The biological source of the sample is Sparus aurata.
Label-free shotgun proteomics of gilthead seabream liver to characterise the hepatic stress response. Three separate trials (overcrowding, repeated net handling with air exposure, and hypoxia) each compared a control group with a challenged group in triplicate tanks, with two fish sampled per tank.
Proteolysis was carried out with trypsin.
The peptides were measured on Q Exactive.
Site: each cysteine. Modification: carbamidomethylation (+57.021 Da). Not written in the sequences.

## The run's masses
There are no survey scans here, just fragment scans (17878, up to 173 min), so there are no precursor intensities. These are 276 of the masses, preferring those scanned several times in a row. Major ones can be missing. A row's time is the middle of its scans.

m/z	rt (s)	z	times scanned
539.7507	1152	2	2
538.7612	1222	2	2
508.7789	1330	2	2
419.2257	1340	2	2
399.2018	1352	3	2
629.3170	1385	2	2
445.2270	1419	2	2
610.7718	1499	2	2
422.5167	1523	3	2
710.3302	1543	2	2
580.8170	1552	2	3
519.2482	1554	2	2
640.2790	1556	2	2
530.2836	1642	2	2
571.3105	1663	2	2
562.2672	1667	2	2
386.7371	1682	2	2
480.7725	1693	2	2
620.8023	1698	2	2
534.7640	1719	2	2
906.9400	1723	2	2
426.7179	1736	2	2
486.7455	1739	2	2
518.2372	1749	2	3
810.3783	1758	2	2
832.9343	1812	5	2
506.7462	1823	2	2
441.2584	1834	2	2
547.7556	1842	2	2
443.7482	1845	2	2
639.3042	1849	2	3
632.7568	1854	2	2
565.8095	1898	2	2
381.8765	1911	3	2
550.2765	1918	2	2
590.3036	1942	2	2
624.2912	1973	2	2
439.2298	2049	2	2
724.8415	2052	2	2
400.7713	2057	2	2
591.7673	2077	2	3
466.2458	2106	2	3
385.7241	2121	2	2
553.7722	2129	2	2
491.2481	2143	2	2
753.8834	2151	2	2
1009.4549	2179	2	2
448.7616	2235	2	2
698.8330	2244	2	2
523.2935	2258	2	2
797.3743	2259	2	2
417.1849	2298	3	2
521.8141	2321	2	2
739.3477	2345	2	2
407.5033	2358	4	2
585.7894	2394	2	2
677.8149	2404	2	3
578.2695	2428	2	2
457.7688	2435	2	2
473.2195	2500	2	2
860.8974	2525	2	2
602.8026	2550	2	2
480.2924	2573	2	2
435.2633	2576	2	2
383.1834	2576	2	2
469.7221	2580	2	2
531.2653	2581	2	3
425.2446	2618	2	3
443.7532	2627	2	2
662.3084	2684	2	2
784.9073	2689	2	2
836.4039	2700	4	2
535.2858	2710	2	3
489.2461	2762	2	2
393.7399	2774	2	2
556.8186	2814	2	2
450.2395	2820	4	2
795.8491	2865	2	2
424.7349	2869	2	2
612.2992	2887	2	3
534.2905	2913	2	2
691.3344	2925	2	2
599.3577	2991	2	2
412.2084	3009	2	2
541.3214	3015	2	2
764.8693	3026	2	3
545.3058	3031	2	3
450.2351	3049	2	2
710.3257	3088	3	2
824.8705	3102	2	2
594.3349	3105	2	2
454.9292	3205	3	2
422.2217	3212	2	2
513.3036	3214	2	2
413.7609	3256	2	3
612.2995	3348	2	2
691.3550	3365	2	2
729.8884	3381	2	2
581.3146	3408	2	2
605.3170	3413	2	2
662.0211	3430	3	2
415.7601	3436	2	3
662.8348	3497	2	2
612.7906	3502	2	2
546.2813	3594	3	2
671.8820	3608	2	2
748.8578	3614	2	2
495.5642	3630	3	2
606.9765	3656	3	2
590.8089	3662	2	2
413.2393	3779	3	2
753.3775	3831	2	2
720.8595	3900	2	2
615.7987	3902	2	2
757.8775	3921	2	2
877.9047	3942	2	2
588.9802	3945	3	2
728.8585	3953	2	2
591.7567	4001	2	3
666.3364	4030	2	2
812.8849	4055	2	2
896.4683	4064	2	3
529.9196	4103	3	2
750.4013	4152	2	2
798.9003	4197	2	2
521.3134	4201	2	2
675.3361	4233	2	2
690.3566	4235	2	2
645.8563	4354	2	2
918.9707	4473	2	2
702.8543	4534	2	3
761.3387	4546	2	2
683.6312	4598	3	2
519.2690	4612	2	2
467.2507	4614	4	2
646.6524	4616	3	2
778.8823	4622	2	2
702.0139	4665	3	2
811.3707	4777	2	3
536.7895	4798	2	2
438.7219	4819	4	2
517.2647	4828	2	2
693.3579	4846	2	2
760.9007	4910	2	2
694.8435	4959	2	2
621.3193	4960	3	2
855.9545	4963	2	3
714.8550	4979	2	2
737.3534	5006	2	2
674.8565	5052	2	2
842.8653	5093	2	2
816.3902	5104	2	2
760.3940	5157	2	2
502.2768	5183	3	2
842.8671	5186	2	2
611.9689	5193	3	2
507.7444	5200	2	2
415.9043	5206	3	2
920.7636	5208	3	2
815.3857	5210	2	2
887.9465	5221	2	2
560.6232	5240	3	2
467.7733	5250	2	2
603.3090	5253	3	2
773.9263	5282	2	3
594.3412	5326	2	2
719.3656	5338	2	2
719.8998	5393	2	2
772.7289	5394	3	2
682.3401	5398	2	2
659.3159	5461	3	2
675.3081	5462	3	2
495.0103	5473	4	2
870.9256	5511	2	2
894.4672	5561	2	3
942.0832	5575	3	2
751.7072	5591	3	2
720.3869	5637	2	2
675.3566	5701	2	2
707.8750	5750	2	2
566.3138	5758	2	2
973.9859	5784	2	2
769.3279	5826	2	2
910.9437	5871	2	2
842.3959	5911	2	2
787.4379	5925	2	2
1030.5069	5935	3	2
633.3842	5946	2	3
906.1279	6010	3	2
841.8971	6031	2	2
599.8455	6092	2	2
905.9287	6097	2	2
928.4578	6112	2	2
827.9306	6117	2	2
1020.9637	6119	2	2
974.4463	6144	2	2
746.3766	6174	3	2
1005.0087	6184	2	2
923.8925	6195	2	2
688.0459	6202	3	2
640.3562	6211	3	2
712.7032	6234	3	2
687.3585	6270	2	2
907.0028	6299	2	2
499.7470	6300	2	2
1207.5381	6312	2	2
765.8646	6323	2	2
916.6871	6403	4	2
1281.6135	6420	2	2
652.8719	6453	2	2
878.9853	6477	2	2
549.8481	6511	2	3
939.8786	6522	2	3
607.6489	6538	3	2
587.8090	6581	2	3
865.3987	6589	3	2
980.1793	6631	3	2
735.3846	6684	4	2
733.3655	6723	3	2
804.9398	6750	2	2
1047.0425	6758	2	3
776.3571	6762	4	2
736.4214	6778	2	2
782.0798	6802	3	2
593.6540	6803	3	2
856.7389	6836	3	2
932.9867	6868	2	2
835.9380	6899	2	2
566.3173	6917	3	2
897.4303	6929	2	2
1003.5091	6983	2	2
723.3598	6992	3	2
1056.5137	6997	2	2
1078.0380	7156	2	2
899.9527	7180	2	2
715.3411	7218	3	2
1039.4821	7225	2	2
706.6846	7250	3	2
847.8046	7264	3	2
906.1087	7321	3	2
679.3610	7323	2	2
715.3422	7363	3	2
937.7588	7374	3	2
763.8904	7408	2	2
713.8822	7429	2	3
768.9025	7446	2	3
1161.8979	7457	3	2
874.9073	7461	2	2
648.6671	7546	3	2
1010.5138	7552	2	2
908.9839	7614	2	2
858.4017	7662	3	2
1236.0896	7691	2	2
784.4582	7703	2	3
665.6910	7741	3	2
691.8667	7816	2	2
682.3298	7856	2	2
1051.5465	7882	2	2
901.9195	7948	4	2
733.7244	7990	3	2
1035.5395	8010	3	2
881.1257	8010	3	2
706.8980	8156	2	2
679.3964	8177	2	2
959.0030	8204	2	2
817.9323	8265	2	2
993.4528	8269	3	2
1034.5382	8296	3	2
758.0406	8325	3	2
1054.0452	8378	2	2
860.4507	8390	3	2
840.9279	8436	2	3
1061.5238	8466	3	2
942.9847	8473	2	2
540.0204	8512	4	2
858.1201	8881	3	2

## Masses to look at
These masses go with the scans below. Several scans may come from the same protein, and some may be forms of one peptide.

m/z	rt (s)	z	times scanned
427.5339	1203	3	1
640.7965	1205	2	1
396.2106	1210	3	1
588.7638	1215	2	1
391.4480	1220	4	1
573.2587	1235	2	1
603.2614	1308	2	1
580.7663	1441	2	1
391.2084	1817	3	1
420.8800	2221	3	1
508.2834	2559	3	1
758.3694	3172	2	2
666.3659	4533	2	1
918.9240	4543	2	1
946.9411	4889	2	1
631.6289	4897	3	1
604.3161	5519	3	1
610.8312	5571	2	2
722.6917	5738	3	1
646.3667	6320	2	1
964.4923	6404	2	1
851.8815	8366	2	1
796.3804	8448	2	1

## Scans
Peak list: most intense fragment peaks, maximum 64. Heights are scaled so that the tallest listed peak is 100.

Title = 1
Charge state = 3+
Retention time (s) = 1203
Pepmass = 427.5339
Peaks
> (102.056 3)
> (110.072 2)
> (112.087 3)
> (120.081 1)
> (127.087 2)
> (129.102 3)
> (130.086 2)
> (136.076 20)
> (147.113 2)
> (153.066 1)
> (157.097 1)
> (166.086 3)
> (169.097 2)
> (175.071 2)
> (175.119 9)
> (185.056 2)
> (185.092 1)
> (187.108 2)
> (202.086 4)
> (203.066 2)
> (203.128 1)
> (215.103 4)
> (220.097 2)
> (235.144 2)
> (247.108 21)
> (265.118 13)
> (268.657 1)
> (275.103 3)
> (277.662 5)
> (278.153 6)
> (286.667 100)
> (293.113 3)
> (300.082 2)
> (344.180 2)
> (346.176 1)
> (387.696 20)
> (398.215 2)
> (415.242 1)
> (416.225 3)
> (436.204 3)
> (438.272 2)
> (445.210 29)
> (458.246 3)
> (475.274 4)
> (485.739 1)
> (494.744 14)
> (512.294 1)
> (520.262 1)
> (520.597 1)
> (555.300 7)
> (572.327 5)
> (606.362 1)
Candidate: EYVDSDPSGRR
Probability correct: 99%
Source protein: Scinderin like b (scinlb, A0A671XSL8)
Fragment matches:
m/z 175.12: y1
m/z 475.27: y4
m/z 572.33: y5
m/z 286.67: y5++
m/z 344.18: y6++
m/z 387.70: y7++
m/z 445.21: y8++
m/z 494.74: y9++
m/z 293.11: b2
m/z 458.25: y4-NH3
m/z 555.30: y5-NH3
m/z 277.66: y5-H2O++
m/z 278.15: y5-NH3++
m/z 436.20: y8-H2O++
m/z 485.74: y9-H2O++
m/z 275.10: b2-H2O
m/z 102.06: a1
m/z 265.12: a2
m/z 157.10: internal PS-CO
m/z 175.07: internal DS-CO
m/z 185.06: internal DS-H2O
m/z 185.09: internal PS
m/z 187.11: internal VD-CO
m/z 203.07: internal DS
m/z 215.10: internal VD
m/z 398.22: internal PSGR
m/z 112.09: immonium R-NH3
m/z 136.08: immonium Y

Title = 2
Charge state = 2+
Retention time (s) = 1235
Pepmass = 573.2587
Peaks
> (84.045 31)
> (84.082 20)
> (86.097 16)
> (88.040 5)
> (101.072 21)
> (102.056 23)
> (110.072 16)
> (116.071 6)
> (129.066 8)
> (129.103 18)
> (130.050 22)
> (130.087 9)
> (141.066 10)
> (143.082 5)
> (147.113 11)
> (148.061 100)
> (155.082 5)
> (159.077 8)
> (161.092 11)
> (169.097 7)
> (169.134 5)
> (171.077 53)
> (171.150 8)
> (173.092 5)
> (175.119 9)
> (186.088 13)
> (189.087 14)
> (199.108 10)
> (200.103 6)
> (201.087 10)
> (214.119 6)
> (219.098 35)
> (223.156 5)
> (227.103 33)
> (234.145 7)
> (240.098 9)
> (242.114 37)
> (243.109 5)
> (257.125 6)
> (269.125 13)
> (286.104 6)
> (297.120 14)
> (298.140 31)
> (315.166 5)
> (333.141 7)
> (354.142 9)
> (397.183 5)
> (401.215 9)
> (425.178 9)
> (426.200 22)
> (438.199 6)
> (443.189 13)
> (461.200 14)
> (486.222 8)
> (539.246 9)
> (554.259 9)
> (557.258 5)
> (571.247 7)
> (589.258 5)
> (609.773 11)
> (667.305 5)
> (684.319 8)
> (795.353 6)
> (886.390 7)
Candidate: TSAPEAQQGGAE
Probability correct: 99%
Source protein: Y box binding protein 1 (YBX1, A0A671TKV3)
Fragment matches:
m/z 148.06: y1
m/z 219.10: y2
m/z 333.14: y4
m/z 461.20: y5
m/z 589.26: y6
m/z 886.39: y9
m/z 189.09: b2
m/z 486.22: b5
m/z 557.26: b6
m/z 130.05: y1-H2O
m/z 201.09: y2-H2O
m/z 443.19: y5-H2O
m/z 571.25: y6-H2O
m/z 171.08: b2-H2O
m/z 242.11: b3-H2O
m/z 539.25: b6-H2O
m/z 667.31: b7-H2O
m/z 161.09: a2
m/z 129.07: internal GA
m/z 141.07: internal SA-H2O
m/z 159.08: internal SA
m/z 169.10: internal AP
m/z 186.09: internal QG
m/z 199.11: internal PE-CO
m/z 200.10: internal AQ
m/z 227.10: internal PE
m/z 243.11: internal QGG
m/z 257.13: internal QQ
m/z 298.14: internal APE
m/z 426.20: internal PEAQ
m/z 554.26: internal PEAQQ
m/z 84.05: immonium E-H2O
m/z 101.07: immonium Q
m/z 102.06: immonium E

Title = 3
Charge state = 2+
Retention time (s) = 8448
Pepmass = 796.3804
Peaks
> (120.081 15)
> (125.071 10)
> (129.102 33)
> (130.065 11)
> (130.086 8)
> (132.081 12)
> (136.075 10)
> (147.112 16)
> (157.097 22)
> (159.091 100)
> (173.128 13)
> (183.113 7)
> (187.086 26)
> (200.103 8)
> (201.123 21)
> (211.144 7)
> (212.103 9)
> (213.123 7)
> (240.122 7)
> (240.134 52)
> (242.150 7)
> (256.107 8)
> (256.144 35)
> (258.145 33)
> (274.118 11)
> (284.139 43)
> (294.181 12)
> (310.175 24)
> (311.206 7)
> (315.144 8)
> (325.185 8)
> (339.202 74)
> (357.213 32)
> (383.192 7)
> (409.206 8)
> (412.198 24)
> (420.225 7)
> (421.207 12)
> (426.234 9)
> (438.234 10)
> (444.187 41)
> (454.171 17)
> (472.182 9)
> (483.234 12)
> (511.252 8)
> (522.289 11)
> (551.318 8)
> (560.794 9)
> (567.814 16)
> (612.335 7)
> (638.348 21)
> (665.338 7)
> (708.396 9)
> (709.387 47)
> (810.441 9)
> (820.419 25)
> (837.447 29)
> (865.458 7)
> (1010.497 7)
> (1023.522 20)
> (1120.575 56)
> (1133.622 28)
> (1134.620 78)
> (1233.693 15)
Candidate: [Gln->pyro-Glu]-QSSWPWQASLQYK
Probability correct: 99%
Source protein: pancreatic elastase II (LOC115584397, A0A671X997)
Fragment matches:
m/z 147.11: y1
m/z 310.18: y2
m/z 438.23: y3
m/z 551.32: y4
m/z 638.35: y5
m/z 709.39: y6
m/z 837.45: y7
m/z 1023.52: y8
m/z 1120.58: y9
m/z 560.79: y9++
m/z 472.18: b4
m/z 129.10: y1-H2O
m/z 130.09: y1-NH3
m/z 420.23: y3-H2O
m/z 421.21: y3-NH3
m/z 820.42: y7-NH3
m/z 454.17: b4-H2O
m/z 444.19: a4
m/z 412.20: internal PWQ
m/z 483.23: internal PWQA
m/z 136.08: immonium Y
m/z 159.09: immonium W

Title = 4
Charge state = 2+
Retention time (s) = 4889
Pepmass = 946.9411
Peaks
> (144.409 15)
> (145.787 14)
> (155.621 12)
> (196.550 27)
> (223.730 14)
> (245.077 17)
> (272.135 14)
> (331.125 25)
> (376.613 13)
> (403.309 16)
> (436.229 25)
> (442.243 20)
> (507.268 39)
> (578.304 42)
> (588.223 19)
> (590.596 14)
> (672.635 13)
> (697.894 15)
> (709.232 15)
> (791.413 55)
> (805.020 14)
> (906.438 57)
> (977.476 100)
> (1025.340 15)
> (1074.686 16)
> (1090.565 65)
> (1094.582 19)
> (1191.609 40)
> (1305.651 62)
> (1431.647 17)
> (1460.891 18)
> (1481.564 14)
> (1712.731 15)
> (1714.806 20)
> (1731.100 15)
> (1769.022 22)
Candidate: SGADEQNTLADNVAAFNR
Probability correct: 99%
Source protein: (S)-2-hydroxy-acid oxidase (hao1, A0A671VAE1)
Fragment matches:
m/z 436.23: y3
m/z 507.27: y4
m/z 578.30: y5
m/z 791.41: y7
m/z 906.44: y8
m/z 977.48: y9
m/z 1090.57: y10
m/z 1191.61: y11
m/z 1305.65: y12
m/z 331.13: b4
m/z 588.22: b6
m/z 272.14: y2-NH3
m/z 245.08: internal DE

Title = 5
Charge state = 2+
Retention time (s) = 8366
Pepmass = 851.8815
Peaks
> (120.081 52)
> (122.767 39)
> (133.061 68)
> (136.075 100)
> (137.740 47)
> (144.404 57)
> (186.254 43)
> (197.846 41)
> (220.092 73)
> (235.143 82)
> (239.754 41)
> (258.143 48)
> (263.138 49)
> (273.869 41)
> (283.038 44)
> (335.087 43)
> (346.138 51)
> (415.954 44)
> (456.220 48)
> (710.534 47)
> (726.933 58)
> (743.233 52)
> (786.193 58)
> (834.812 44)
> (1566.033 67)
Candidate: VSAYMSWINNVM[Oxidation]ASN
Probability correct: 35%
Other contenders: VSAYM[Oxidation]SWINNVMASN - 25%; none of these - 40%
Source protein: pancreatic elastase II (LOC115584397, A0A671X997), if the peptide is right
Fragment matches under the best match:
m/z 133.06: y1
m/z 220.09: y2
m/z 258.14: b3
m/z 136.08: immonium Y

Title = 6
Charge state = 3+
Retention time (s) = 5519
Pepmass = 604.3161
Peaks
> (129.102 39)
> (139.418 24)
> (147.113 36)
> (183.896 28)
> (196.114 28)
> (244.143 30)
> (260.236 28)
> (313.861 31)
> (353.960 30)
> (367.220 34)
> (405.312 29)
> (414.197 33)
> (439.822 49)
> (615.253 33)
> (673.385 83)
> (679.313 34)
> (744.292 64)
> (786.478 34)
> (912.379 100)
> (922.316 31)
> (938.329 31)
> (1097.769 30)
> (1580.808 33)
Candidate: THDFNEPALIGGDIAIK
Probability correct: 90%
Source protein: Metalloendopeptidase (LOC115580127, A0A671UHR6)
Fragment matches:
m/z 147.11: y1
m/z 673.39: y7
m/z 786.48: y8
m/z 615.25: b5
m/z 744.29: b6
m/z 912.38: b8
m/z 129.10: y1-H2O

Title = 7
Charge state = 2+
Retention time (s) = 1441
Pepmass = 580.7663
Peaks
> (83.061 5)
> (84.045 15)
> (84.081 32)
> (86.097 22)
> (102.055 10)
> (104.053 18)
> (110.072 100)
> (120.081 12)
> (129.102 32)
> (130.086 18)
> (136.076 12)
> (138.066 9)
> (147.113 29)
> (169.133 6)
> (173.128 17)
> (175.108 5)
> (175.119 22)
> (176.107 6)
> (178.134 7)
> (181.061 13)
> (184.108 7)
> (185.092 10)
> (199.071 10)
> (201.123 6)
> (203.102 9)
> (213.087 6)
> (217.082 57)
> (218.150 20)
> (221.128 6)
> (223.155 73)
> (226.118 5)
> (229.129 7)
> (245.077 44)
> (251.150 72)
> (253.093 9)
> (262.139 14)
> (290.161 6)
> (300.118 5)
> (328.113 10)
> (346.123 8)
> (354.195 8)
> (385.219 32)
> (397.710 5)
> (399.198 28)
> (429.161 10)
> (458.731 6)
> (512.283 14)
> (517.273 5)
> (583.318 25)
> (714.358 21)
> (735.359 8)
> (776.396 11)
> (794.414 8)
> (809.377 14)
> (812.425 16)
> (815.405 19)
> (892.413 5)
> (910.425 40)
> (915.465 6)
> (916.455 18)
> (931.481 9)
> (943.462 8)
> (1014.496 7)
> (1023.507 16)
Candidate: DETTMALHDK
Probability correct: 99%
Source protein: adenosine kinase (ADK, A0A671YU26)
Fragment matches:
m/z 147.11: y1
m/z 262.14: y2
m/z 399.20: y3
m/z 512.28: y4
m/z 583.32: y5
m/z 714.36: y6
m/z 815.41: y7
m/z 916.46: y8
m/z 458.73: y8++
m/z 245.08: b2
m/z 346.12: b3
m/z 129.10: y1-H2O
m/z 130.09: y1-NH3
m/z 328.11: b3-H2O
m/z 429.16: b4-H2O
m/z 217.08: a2
m/z 175.11: internal TT-CO
m/z 185.09: internal TT-H2O
m/z 203.10: internal TT
m/z 253.09: internal HD
m/z 84.05: immonium E-H2O
m/z 84.08: immonium K-NH3
m/z 86.10: immonium L/I
m/z 102.06: immonium E
m/z 104.05: immonium M
m/z 110.07: immonium H
Probable co-eluting peptide: HLTYENVER [z=2] - y1 175.12, b2 251.15, y4 517.27, y6 809.38, y7 910.43, y8 1023.51

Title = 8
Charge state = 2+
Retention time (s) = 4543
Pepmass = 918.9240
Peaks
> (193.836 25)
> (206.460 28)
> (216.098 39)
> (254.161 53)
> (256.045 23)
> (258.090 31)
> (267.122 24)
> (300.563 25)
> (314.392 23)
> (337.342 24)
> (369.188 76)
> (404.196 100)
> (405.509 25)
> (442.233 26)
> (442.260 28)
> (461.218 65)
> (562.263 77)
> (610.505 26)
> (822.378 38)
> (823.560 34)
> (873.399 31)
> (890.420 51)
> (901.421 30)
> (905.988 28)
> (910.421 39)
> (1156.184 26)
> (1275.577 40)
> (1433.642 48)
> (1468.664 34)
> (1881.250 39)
Candidate: no confident match

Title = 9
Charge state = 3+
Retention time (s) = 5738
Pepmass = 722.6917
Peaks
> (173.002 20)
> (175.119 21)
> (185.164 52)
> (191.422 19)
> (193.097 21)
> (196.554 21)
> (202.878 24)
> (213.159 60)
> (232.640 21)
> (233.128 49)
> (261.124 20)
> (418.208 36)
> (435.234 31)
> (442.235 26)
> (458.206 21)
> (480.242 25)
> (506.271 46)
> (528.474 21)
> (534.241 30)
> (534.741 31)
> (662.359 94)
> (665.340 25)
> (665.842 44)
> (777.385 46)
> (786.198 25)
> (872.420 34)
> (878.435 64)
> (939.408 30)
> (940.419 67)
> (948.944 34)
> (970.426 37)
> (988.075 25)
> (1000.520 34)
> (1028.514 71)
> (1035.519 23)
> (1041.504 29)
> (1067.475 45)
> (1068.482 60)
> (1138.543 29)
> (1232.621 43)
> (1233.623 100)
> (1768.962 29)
Candidate: GVLTGRWEEPYTDGVAPYR
Probability correct: 99%
Source protein: protein-glutamine gamma-glutamyltransferase (tgm2l, A0A671VEC6)
Fragment matches:
m/z 175.12: y1
m/z 435.23: y3
m/z 506.27: y4
m/z 662.36: y6
m/z 777.39: y7
m/z 878.44: y8
m/z 1041.50: y9
m/z 1138.54: y10
m/z 948.94: y16++
m/z 1028.51: b9
m/z 418.21: y3-NH3
m/z 1000.52: a9

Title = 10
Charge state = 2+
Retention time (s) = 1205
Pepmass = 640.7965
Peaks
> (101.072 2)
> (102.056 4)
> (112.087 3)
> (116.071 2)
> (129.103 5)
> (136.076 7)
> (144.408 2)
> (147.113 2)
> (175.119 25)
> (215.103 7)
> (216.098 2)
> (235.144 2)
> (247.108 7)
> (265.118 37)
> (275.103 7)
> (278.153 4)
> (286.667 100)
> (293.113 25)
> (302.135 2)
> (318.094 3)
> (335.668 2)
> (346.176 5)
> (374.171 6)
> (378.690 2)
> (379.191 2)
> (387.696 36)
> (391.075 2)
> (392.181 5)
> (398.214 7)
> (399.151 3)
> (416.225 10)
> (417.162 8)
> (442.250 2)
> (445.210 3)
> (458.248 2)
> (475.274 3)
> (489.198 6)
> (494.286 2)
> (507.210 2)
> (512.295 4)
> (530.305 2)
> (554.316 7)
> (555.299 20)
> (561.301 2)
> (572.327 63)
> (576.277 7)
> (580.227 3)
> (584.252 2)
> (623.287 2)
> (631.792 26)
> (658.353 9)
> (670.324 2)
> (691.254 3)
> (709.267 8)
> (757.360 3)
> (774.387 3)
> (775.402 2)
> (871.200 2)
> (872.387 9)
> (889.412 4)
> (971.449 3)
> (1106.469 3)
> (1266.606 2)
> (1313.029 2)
Same neutral mass as scan 1, in a different charge state and at about the same time. Shared peaks include that scan's b2, y1, y4, y5, y5++, y7++ and y8++.
Candidate: EYVDSDPSGRR
Probability correct: 99%
Source protein: Scinderin like b (scinlb, A0A671XSL8)
Fragment matches:
m/z 175.12: y1
m/z 475.27: y4
m/z 572.33: y5
m/z 286.67: y5++
m/z 774.39: y7
m/z 387.70: y7++
m/z 889.41: y8
m/z 445.21: y8++
m/z 576.28: y10++
m/z 293.11: b2
m/z 392.18: b3
m/z 507.21: b4
m/z 709.27: b6
m/z 1106.47: b10
m/z 458.25: y4-NH3
m/z 554.32: y5-H2O
m/z 555.30: y5-NH3
m/z 278.15: y5-NH3++
m/z 670.32: y6-NH3
m/z 335.67: y6-NH3++
m/z 757.36: y7-NH3
m/z 378.69: y7-H2O++
m/z 872.39: y8-NH3
m/z 971.45: y9-NH3
m/z 275.10: b2-H2O
m/z 374.17: b3-H2O
m/z 489.20: b4-H2O
m/z 691.25: b6-H2O
m/z 102.06: a1
m/z 265.12: a2
m/z 631.79: parent-H2O++
m/z 215.10: internal VD
m/z 302.14: internal VDS
m/z 318.09: internal DSD
m/z 398.21: internal PSGR
m/z 417.16: internal VDSD
m/z 112.09: immonium R-NH3
m/z 136.08: immonium Y

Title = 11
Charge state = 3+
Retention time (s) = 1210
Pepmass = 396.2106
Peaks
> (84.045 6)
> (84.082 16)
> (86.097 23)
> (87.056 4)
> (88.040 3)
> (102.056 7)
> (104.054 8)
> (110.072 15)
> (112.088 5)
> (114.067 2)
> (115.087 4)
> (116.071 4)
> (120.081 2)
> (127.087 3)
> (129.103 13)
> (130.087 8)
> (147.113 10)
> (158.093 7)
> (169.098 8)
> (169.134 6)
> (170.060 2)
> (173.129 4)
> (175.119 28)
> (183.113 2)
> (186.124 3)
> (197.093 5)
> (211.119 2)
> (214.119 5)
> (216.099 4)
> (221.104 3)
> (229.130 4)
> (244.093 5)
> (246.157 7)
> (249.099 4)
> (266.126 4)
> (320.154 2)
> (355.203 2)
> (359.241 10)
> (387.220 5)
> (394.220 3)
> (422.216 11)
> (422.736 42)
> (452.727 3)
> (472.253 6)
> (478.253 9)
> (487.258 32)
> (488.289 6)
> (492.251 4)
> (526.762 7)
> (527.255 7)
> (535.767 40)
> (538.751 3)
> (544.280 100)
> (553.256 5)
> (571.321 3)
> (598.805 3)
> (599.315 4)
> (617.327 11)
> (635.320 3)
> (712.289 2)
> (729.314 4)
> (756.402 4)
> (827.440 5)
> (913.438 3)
Candidate: VNEAREELAR
Probability correct: 99%
Source protein: a variant or close relative of ADP-ribosylation factor (arf2a, A0A671Y214)
Fragment matches:
m/z 175.12: y1
m/z 246.16: y2
m/z 359.24: y3
m/z 488.29: y4
m/z 617.33: y5
m/z 387.22: y6++
m/z 422.74: y7++
m/z 487.26: y8++
m/z 544.28: y9++
m/z 214.12: b2
m/z 158.09: y1-NH3
m/z 229.13: y2-NH3
m/z 599.32: y5-H2O
m/z 756.40: y6-NH3
m/z 827.44: y7-NH3
m/z 478.25: y8-H2O++
m/z 535.77: y9-NH3++
m/z 197.09: b2-NH3
m/z 186.12: a2
m/z 216.10: internal NE-CO
m/z 244.09: internal NE
m/z 84.05: immonium E-H2O
m/z 86.10: immonium L/I
m/z 87.06: immonium N
m/z 102.06: immonium E
m/z 112.09: immonium R-NH3

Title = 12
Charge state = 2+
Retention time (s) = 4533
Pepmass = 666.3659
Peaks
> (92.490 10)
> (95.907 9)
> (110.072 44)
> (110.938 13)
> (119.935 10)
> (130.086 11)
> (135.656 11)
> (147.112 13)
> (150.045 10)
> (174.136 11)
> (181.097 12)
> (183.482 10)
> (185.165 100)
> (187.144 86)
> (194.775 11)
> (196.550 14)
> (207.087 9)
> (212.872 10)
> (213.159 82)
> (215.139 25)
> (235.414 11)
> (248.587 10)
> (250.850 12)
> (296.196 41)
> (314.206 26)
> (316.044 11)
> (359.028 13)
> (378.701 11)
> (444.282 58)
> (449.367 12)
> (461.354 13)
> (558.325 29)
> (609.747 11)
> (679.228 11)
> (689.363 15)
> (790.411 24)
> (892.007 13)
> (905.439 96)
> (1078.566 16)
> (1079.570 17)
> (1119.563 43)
Candidate: VLTIDTMNPTVK
Probability correct: 99%
Source protein: alanine transaminase (Q6K0C2)
Fragment matches:
m/z 147.11: y1
m/z 444.28: y4
m/z 558.33: y5
m/z 689.36: y6
m/z 790.41: y7
m/z 905.44: y8
m/z 1119.56: y10
m/z 213.16: b2
m/z 314.21: b3
m/z 130.09: y1-NH3
m/z 296.20: b3-H2O
m/z 185.17: a2
m/z 187.14: internal LT-CO
m/z 215.14: internal LT

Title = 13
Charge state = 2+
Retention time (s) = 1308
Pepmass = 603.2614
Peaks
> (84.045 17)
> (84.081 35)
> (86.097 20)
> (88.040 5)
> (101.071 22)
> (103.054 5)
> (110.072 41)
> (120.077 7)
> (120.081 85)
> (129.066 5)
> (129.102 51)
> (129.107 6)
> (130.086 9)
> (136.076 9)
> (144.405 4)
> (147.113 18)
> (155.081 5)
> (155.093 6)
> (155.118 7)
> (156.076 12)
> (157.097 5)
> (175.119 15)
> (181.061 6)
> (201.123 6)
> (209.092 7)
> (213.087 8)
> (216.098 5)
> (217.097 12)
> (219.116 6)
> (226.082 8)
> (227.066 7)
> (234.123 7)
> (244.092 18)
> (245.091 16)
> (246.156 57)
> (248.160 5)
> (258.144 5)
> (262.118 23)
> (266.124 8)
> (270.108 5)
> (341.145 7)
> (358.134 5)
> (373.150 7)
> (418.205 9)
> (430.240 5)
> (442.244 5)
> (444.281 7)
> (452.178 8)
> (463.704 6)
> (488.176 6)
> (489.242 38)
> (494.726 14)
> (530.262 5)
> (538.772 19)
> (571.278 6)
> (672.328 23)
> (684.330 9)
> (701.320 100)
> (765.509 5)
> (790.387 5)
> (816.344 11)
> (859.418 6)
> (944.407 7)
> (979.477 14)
Candidate: FNQDPDAGDAR
Probability correct: 99%
Source protein: Arginyl-tRNA--protein transferase 1 (ATE1, A0A671WXU5)
Fragment matches:
m/z 175.12: y1
m/z 246.16: y2
m/z 418.21: y4
m/z 489.24: y5
m/z 701.32: y7
m/z 816.34: y8
m/z 944.41: y9
m/z 262.12: b2
m/z 463.70: y9-H2O++
m/z 245.09: b2-NH3
m/z 373.15: b3-NH3
m/z 488.18: b4-NH3
m/z 234.12: a2
m/z 129.07: internal AG
m/z 213.09: internal DP
m/z 216.10: internal QD-CO
m/z 244.09: internal QD
m/z 341.15: internal QDP
m/z 358.13: internal NQD
m/z 84.05: immonium Q-NH3
m/z 88.04: immonium D
m/z 101.07: immonium Q
m/z 120.08: immonium F

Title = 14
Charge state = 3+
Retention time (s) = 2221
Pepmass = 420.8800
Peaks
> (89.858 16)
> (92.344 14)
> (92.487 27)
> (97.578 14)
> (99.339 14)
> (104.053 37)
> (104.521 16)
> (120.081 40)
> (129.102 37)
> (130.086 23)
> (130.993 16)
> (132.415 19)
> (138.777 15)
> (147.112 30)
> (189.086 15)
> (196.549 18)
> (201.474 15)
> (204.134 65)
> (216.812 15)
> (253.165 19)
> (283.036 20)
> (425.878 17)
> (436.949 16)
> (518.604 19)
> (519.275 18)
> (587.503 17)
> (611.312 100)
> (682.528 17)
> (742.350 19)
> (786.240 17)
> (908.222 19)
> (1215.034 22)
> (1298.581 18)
Candidate: LRPEDMVSEGK
Probability correct: 90%
Source protein: Calpastatin (cast, A0A671UB59)
Fragment matches:
m/z 147.11: y1
m/z 204.13: y2
m/z 519.28: y5
m/z 611.31: b5
m/z 742.35: b6
m/z 129.10: y1-H2O
m/z 130.09: y1-NH3
m/z 253.17: b2-NH3
m/z 104.05: immonium M

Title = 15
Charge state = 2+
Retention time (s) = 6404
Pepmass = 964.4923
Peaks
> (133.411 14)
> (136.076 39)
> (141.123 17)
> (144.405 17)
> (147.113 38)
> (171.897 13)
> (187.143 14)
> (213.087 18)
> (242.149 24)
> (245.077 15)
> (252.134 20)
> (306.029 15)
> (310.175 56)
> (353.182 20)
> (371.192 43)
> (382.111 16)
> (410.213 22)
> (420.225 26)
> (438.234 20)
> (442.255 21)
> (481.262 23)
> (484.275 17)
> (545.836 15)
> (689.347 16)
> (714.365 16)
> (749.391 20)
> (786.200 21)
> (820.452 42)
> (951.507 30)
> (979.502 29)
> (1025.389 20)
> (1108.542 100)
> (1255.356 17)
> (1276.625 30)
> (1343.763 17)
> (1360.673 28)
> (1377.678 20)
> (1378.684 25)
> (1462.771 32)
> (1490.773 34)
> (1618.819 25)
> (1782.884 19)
Candidate: EGREELVEKTGYVGAYK
Probability correct: 50%
Other contenders: none of these - 50%
Source protein: Tubulin polymerization-promoting protein family member 3 (TPPP3, A0A671UNR2), if the peptide is right
Fragment matches:
m/z 147.11: y1
m/z 310.18: y2
m/z 438.23: y4
m/z 420.23: y4-H2O
m/z 136.08: immonium Y

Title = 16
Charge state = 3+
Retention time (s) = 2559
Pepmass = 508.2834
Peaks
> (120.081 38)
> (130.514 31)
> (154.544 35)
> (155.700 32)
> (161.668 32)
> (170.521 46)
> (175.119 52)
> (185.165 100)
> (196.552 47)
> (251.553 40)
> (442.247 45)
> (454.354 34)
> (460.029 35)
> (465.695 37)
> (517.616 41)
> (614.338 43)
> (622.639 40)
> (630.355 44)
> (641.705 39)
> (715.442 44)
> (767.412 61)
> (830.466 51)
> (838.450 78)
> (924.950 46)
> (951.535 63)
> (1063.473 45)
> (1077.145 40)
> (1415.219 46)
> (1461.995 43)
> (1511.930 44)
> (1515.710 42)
Candidate: IVGSGSAIAHNEVLR
Probability correct: 90%
Source protein: Sedoheptulokinase (SHPK, A0A671YH22)
Fragment matches:
m/z 175.12: y1
m/z 630.36: y5
m/z 767.41: y6
m/z 838.45: y7
m/z 951.54: y8
m/z 185.17: a2

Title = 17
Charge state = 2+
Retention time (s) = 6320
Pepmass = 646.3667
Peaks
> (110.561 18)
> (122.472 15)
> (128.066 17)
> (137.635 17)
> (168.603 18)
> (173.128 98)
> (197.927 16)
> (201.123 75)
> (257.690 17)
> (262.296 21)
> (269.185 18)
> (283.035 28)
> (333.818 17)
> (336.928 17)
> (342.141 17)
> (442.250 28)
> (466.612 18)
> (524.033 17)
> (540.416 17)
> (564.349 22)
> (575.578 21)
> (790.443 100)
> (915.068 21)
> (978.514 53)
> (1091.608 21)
Candidate: SLLSTPEILYR
Probability correct: 90%
Source protein: Derlin (DERL1, A0A671WWJ3)
Fragment matches:
m/z 564.35: y4
m/z 790.44: y6
m/z 978.51: y8
m/z 1091.61: y9
m/z 201.12: b2
m/z 173.13: a2

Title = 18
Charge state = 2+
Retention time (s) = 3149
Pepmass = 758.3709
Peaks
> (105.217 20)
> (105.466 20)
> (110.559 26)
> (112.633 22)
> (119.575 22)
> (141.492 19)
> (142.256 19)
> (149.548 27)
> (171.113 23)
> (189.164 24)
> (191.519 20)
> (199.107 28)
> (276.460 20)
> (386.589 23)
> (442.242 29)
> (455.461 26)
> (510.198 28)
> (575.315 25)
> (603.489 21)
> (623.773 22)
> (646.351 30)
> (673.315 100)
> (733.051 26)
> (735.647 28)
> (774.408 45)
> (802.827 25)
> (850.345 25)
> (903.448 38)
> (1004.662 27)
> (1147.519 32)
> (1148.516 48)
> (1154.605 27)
Candidate: GIPTDEEQATGLER
Probability correct: 90%
Source protein: Cytochrome c oxidase subunit 5B, mitochondrial (COX5b1, A0A0F6MX32)
Fragment matches:
m/z 575.32: y5
m/z 646.35: y6
m/z 774.41: y7
m/z 903.45: y8
m/z 1147.52: y10
m/z 673.32: y12++
m/z 171.11: b2

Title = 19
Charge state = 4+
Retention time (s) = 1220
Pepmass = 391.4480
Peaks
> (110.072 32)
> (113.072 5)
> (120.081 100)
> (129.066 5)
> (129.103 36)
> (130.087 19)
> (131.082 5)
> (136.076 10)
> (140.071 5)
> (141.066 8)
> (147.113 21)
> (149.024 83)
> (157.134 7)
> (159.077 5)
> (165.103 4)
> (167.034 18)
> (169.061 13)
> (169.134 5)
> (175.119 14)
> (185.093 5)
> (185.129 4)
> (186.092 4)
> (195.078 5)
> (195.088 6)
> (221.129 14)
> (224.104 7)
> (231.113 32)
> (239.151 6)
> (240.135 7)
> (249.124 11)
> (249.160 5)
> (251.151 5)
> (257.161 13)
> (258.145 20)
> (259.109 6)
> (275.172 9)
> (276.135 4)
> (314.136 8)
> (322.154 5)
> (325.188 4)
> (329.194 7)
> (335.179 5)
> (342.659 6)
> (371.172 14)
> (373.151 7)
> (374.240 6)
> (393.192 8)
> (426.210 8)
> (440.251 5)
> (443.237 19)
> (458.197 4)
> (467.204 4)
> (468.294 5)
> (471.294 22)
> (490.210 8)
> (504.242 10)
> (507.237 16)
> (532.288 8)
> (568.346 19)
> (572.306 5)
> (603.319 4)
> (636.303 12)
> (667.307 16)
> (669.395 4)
Candidate: EGTFQGHHTPPVQK
Probability correct: 90%
Source protein: Cytochrome c oxidase subunit 3 (COIII, A0A060VD65)
Fragment matches:
m/z 147.11: y1
m/z 275.17: y2
m/z 374.24: y3
m/z 471.29: y4
m/z 568.35: y5
m/z 669.40: y6
m/z 129.10: y1-H2O
m/z 130.09: y1-NH3
m/z 257.16: y2-H2O
m/z 258.15: y2-NH3
m/z 169.06: b2-H2O
m/z 159.08: a2
m/z 325.19: internal PVQ
m/z 110.07: immonium H
m/z 120.08: immonium F

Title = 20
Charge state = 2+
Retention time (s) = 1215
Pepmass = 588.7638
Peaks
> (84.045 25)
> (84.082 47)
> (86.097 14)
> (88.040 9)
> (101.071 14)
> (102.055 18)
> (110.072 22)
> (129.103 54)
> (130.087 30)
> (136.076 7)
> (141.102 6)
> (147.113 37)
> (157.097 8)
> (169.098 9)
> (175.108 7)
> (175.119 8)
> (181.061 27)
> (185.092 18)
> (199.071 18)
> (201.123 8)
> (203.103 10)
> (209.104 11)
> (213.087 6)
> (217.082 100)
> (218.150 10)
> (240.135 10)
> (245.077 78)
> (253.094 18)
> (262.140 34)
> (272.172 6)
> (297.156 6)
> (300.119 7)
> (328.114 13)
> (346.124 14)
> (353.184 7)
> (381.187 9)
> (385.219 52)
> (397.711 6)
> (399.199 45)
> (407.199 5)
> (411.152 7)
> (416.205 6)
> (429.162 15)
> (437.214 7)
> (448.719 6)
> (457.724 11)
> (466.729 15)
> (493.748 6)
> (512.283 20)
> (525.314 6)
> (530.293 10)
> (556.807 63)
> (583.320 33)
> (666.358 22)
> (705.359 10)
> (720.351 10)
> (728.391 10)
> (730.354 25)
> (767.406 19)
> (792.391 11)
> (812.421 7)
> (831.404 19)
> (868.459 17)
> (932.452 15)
Against scan 7, this peptide measures about 15.99 Da heavier. Recurring here: scan 7's b2, b3, y1, y2, y3, y4 and y5. Moved by the same mass, divided by the ion's charge: that scan's y6 to 730.35, y7 to 831.40, y8 to 932.45, y8++ to 466.73.
Candidate: DETTM[Oxidation]ALHDK
Probability correct: 99%
Source protein: adenosine kinase (ADK, A0A671YU26)
Fragment matches:
m/z 147.11: y1
m/z 262.14: y2
m/z 399.20: y3
m/z 512.28: y4
m/z 583.32: y5
m/z 730.35: y6
m/z 831.40: y7
m/z 416.21: y7++
m/z 932.45: y8
m/z 466.73: y8++
m/z 245.08: b2
m/z 346.12: b3
m/z 129.10: y1-H2O
m/z 130.09: y1-NH3
m/z 381.19: y3-H2O
m/z 666.36: y6-CH4SO
m/z 767.41: y7-CH4SO
m/z 407.20: y7-H2O++
m/z 868.46: y8-CH4SO
m/z 457.72: y8-H2O++
m/z 328.11: b3-H2O
m/z 429.16: b4-H2O
m/z 88.04: a1
m/z 217.08: a2
m/z 175.11: internal TT-CO
m/z 185.09: internal TT-H2O
m/z 203.10: internal TT
m/z 253.09: internal HD
m/z 437.21: internal ALHD
m/z 84.05: immonium E-H2O
m/z 84.08: immonium K-NH3
m/z 86.10: immonium L/I
m/z 102.06: immonium E
m/z 110.07: immonium H

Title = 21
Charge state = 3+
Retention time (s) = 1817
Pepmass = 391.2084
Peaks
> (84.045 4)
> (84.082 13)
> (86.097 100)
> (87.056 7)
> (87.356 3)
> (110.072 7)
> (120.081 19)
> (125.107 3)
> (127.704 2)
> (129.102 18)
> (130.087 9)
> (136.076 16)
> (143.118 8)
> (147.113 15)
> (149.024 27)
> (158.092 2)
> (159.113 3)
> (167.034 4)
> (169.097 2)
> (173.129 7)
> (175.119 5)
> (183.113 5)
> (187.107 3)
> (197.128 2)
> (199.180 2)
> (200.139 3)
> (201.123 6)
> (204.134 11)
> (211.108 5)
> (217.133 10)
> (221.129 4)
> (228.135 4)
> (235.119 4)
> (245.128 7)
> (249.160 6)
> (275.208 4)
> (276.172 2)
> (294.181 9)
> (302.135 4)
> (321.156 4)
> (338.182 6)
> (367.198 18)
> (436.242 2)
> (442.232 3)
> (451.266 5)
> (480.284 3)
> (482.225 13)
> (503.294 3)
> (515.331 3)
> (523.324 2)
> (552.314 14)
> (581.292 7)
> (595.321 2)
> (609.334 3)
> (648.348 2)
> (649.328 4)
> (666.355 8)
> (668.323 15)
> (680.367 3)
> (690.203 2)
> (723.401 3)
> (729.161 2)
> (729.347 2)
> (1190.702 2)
Candidate: KKDFSDLYR
Probability correct: 50%
Other contenders: none of these - 50%
Source protein: ATP-dependent DNA helicase Q5 (RECQL5, A0A671YPH6), if the peptide is right
Fragment matches:
m/z 175.12: y1
m/z 338.18: y2
m/z 451.27: y3
m/z 129.10: b2++
m/z 158.09: y1-NH3
m/z 321.16: y2-NH3
m/z 84.08: immonium K-NH3
m/z 86.10: immonium L/I
m/z 120.08: immonium F
m/z 136.08: immonium Y

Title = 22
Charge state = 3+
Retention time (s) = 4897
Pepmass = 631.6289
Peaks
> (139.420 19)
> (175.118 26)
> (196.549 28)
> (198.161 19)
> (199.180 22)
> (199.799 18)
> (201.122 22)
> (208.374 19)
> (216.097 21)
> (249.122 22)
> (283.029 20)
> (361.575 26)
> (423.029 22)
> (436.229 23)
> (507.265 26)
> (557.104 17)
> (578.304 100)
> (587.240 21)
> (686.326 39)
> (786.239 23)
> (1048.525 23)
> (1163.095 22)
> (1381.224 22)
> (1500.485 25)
The same neutral mass as scan 4, at another charge and at about the same time. Shared peaks include scan 4's y3, y4 and y5.
Candidate: SGADEQNTLADNVAAFNR
Probability correct: 90%
Source protein: (S)-2-hydroxy-acid oxidase (hao1, A0A671VAE1)
Fragment matches:
m/z 175.12: y1
m/z 436.23: y3
m/z 507.27: y4
m/z 578.30: y5
m/z 216.10: b3

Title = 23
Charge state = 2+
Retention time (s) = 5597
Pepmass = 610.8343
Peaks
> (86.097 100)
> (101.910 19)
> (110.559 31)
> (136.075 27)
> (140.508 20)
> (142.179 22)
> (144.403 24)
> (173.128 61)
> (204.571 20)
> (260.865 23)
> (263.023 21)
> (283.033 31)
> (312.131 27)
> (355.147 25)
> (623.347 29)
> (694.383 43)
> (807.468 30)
Candidate: QGLDLALTYAR
Probability correct: 90%
Source protein: Putative hydroxypyruvate isomerase (HYI, A0A671X8A8)
Fragment matches:
m/z 623.35: y5
m/z 694.38: y6
m/z 807.47: y7
m/z 86.10: immonium L/I
m/z 136.08: immonium Y

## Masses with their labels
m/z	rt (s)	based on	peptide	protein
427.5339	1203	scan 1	EYVDSDPSGRR	scinlb
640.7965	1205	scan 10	EYVDSDPSGRR	scinlb
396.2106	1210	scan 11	VNEAREELAR	a variant or close relative of arf2a
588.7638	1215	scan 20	DETTM[Oxidation]ALHDK	ADK
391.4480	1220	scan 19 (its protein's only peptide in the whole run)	EGTFQGHHTPPVQK	COIII (rests on one peptide)
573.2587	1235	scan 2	TSAPEAQQGGAE	YBX1
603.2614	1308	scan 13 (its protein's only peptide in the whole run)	FNQDPDAGDAR	ATE1 (rests on one peptide)
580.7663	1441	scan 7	DETTMALHDK	ADK
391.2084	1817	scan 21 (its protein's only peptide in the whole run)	KKDFSDLYR (uncertain)	RECQL5, if the peptide is right (rests on one peptide)
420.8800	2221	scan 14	LRPEDMVSEGK	cast
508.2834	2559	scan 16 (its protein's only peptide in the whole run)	IVGSGSAIAHNEVLR	SHPK (rests on one peptide)
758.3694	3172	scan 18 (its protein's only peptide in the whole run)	GIPTDEEQATGLER	COX5b1 (rests on one peptide)
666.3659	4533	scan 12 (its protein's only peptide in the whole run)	VLTIDTMNPTVK	alanine transaminase (Q6K0C2) (rests on one peptide)
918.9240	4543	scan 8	unassigned	-
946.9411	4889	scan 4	SGADEQNTLADNVAAFNR	hao1
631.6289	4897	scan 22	SGADEQNTLADNVAAFNR	hao1
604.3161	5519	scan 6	THDFNEPALIGGDIAIK	Metalloendopeptidase (A0A671UHR6)
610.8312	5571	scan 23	QGLDLALTYAR	HYI
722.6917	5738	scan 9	GVLTGRWEEPYTDGVAPYR	tgm2l
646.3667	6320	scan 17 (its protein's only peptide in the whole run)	SLLSTPEILYR	DERL1 (rests on one peptide)
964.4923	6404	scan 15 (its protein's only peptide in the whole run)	EGREELVEKTGYVGAYK (uncertain)	TPPP3, if the peptide is right (rests on one peptide)
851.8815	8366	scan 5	VSAYMSWINNVM[Oxidation]ASN (only a guess)	pancreatic elastase II (A0A671X997), if the peptide is right
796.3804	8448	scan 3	[Gln->pyro-Glu]-QSSWPWQASLQYK	pancreatic elastase II (A0A671X997)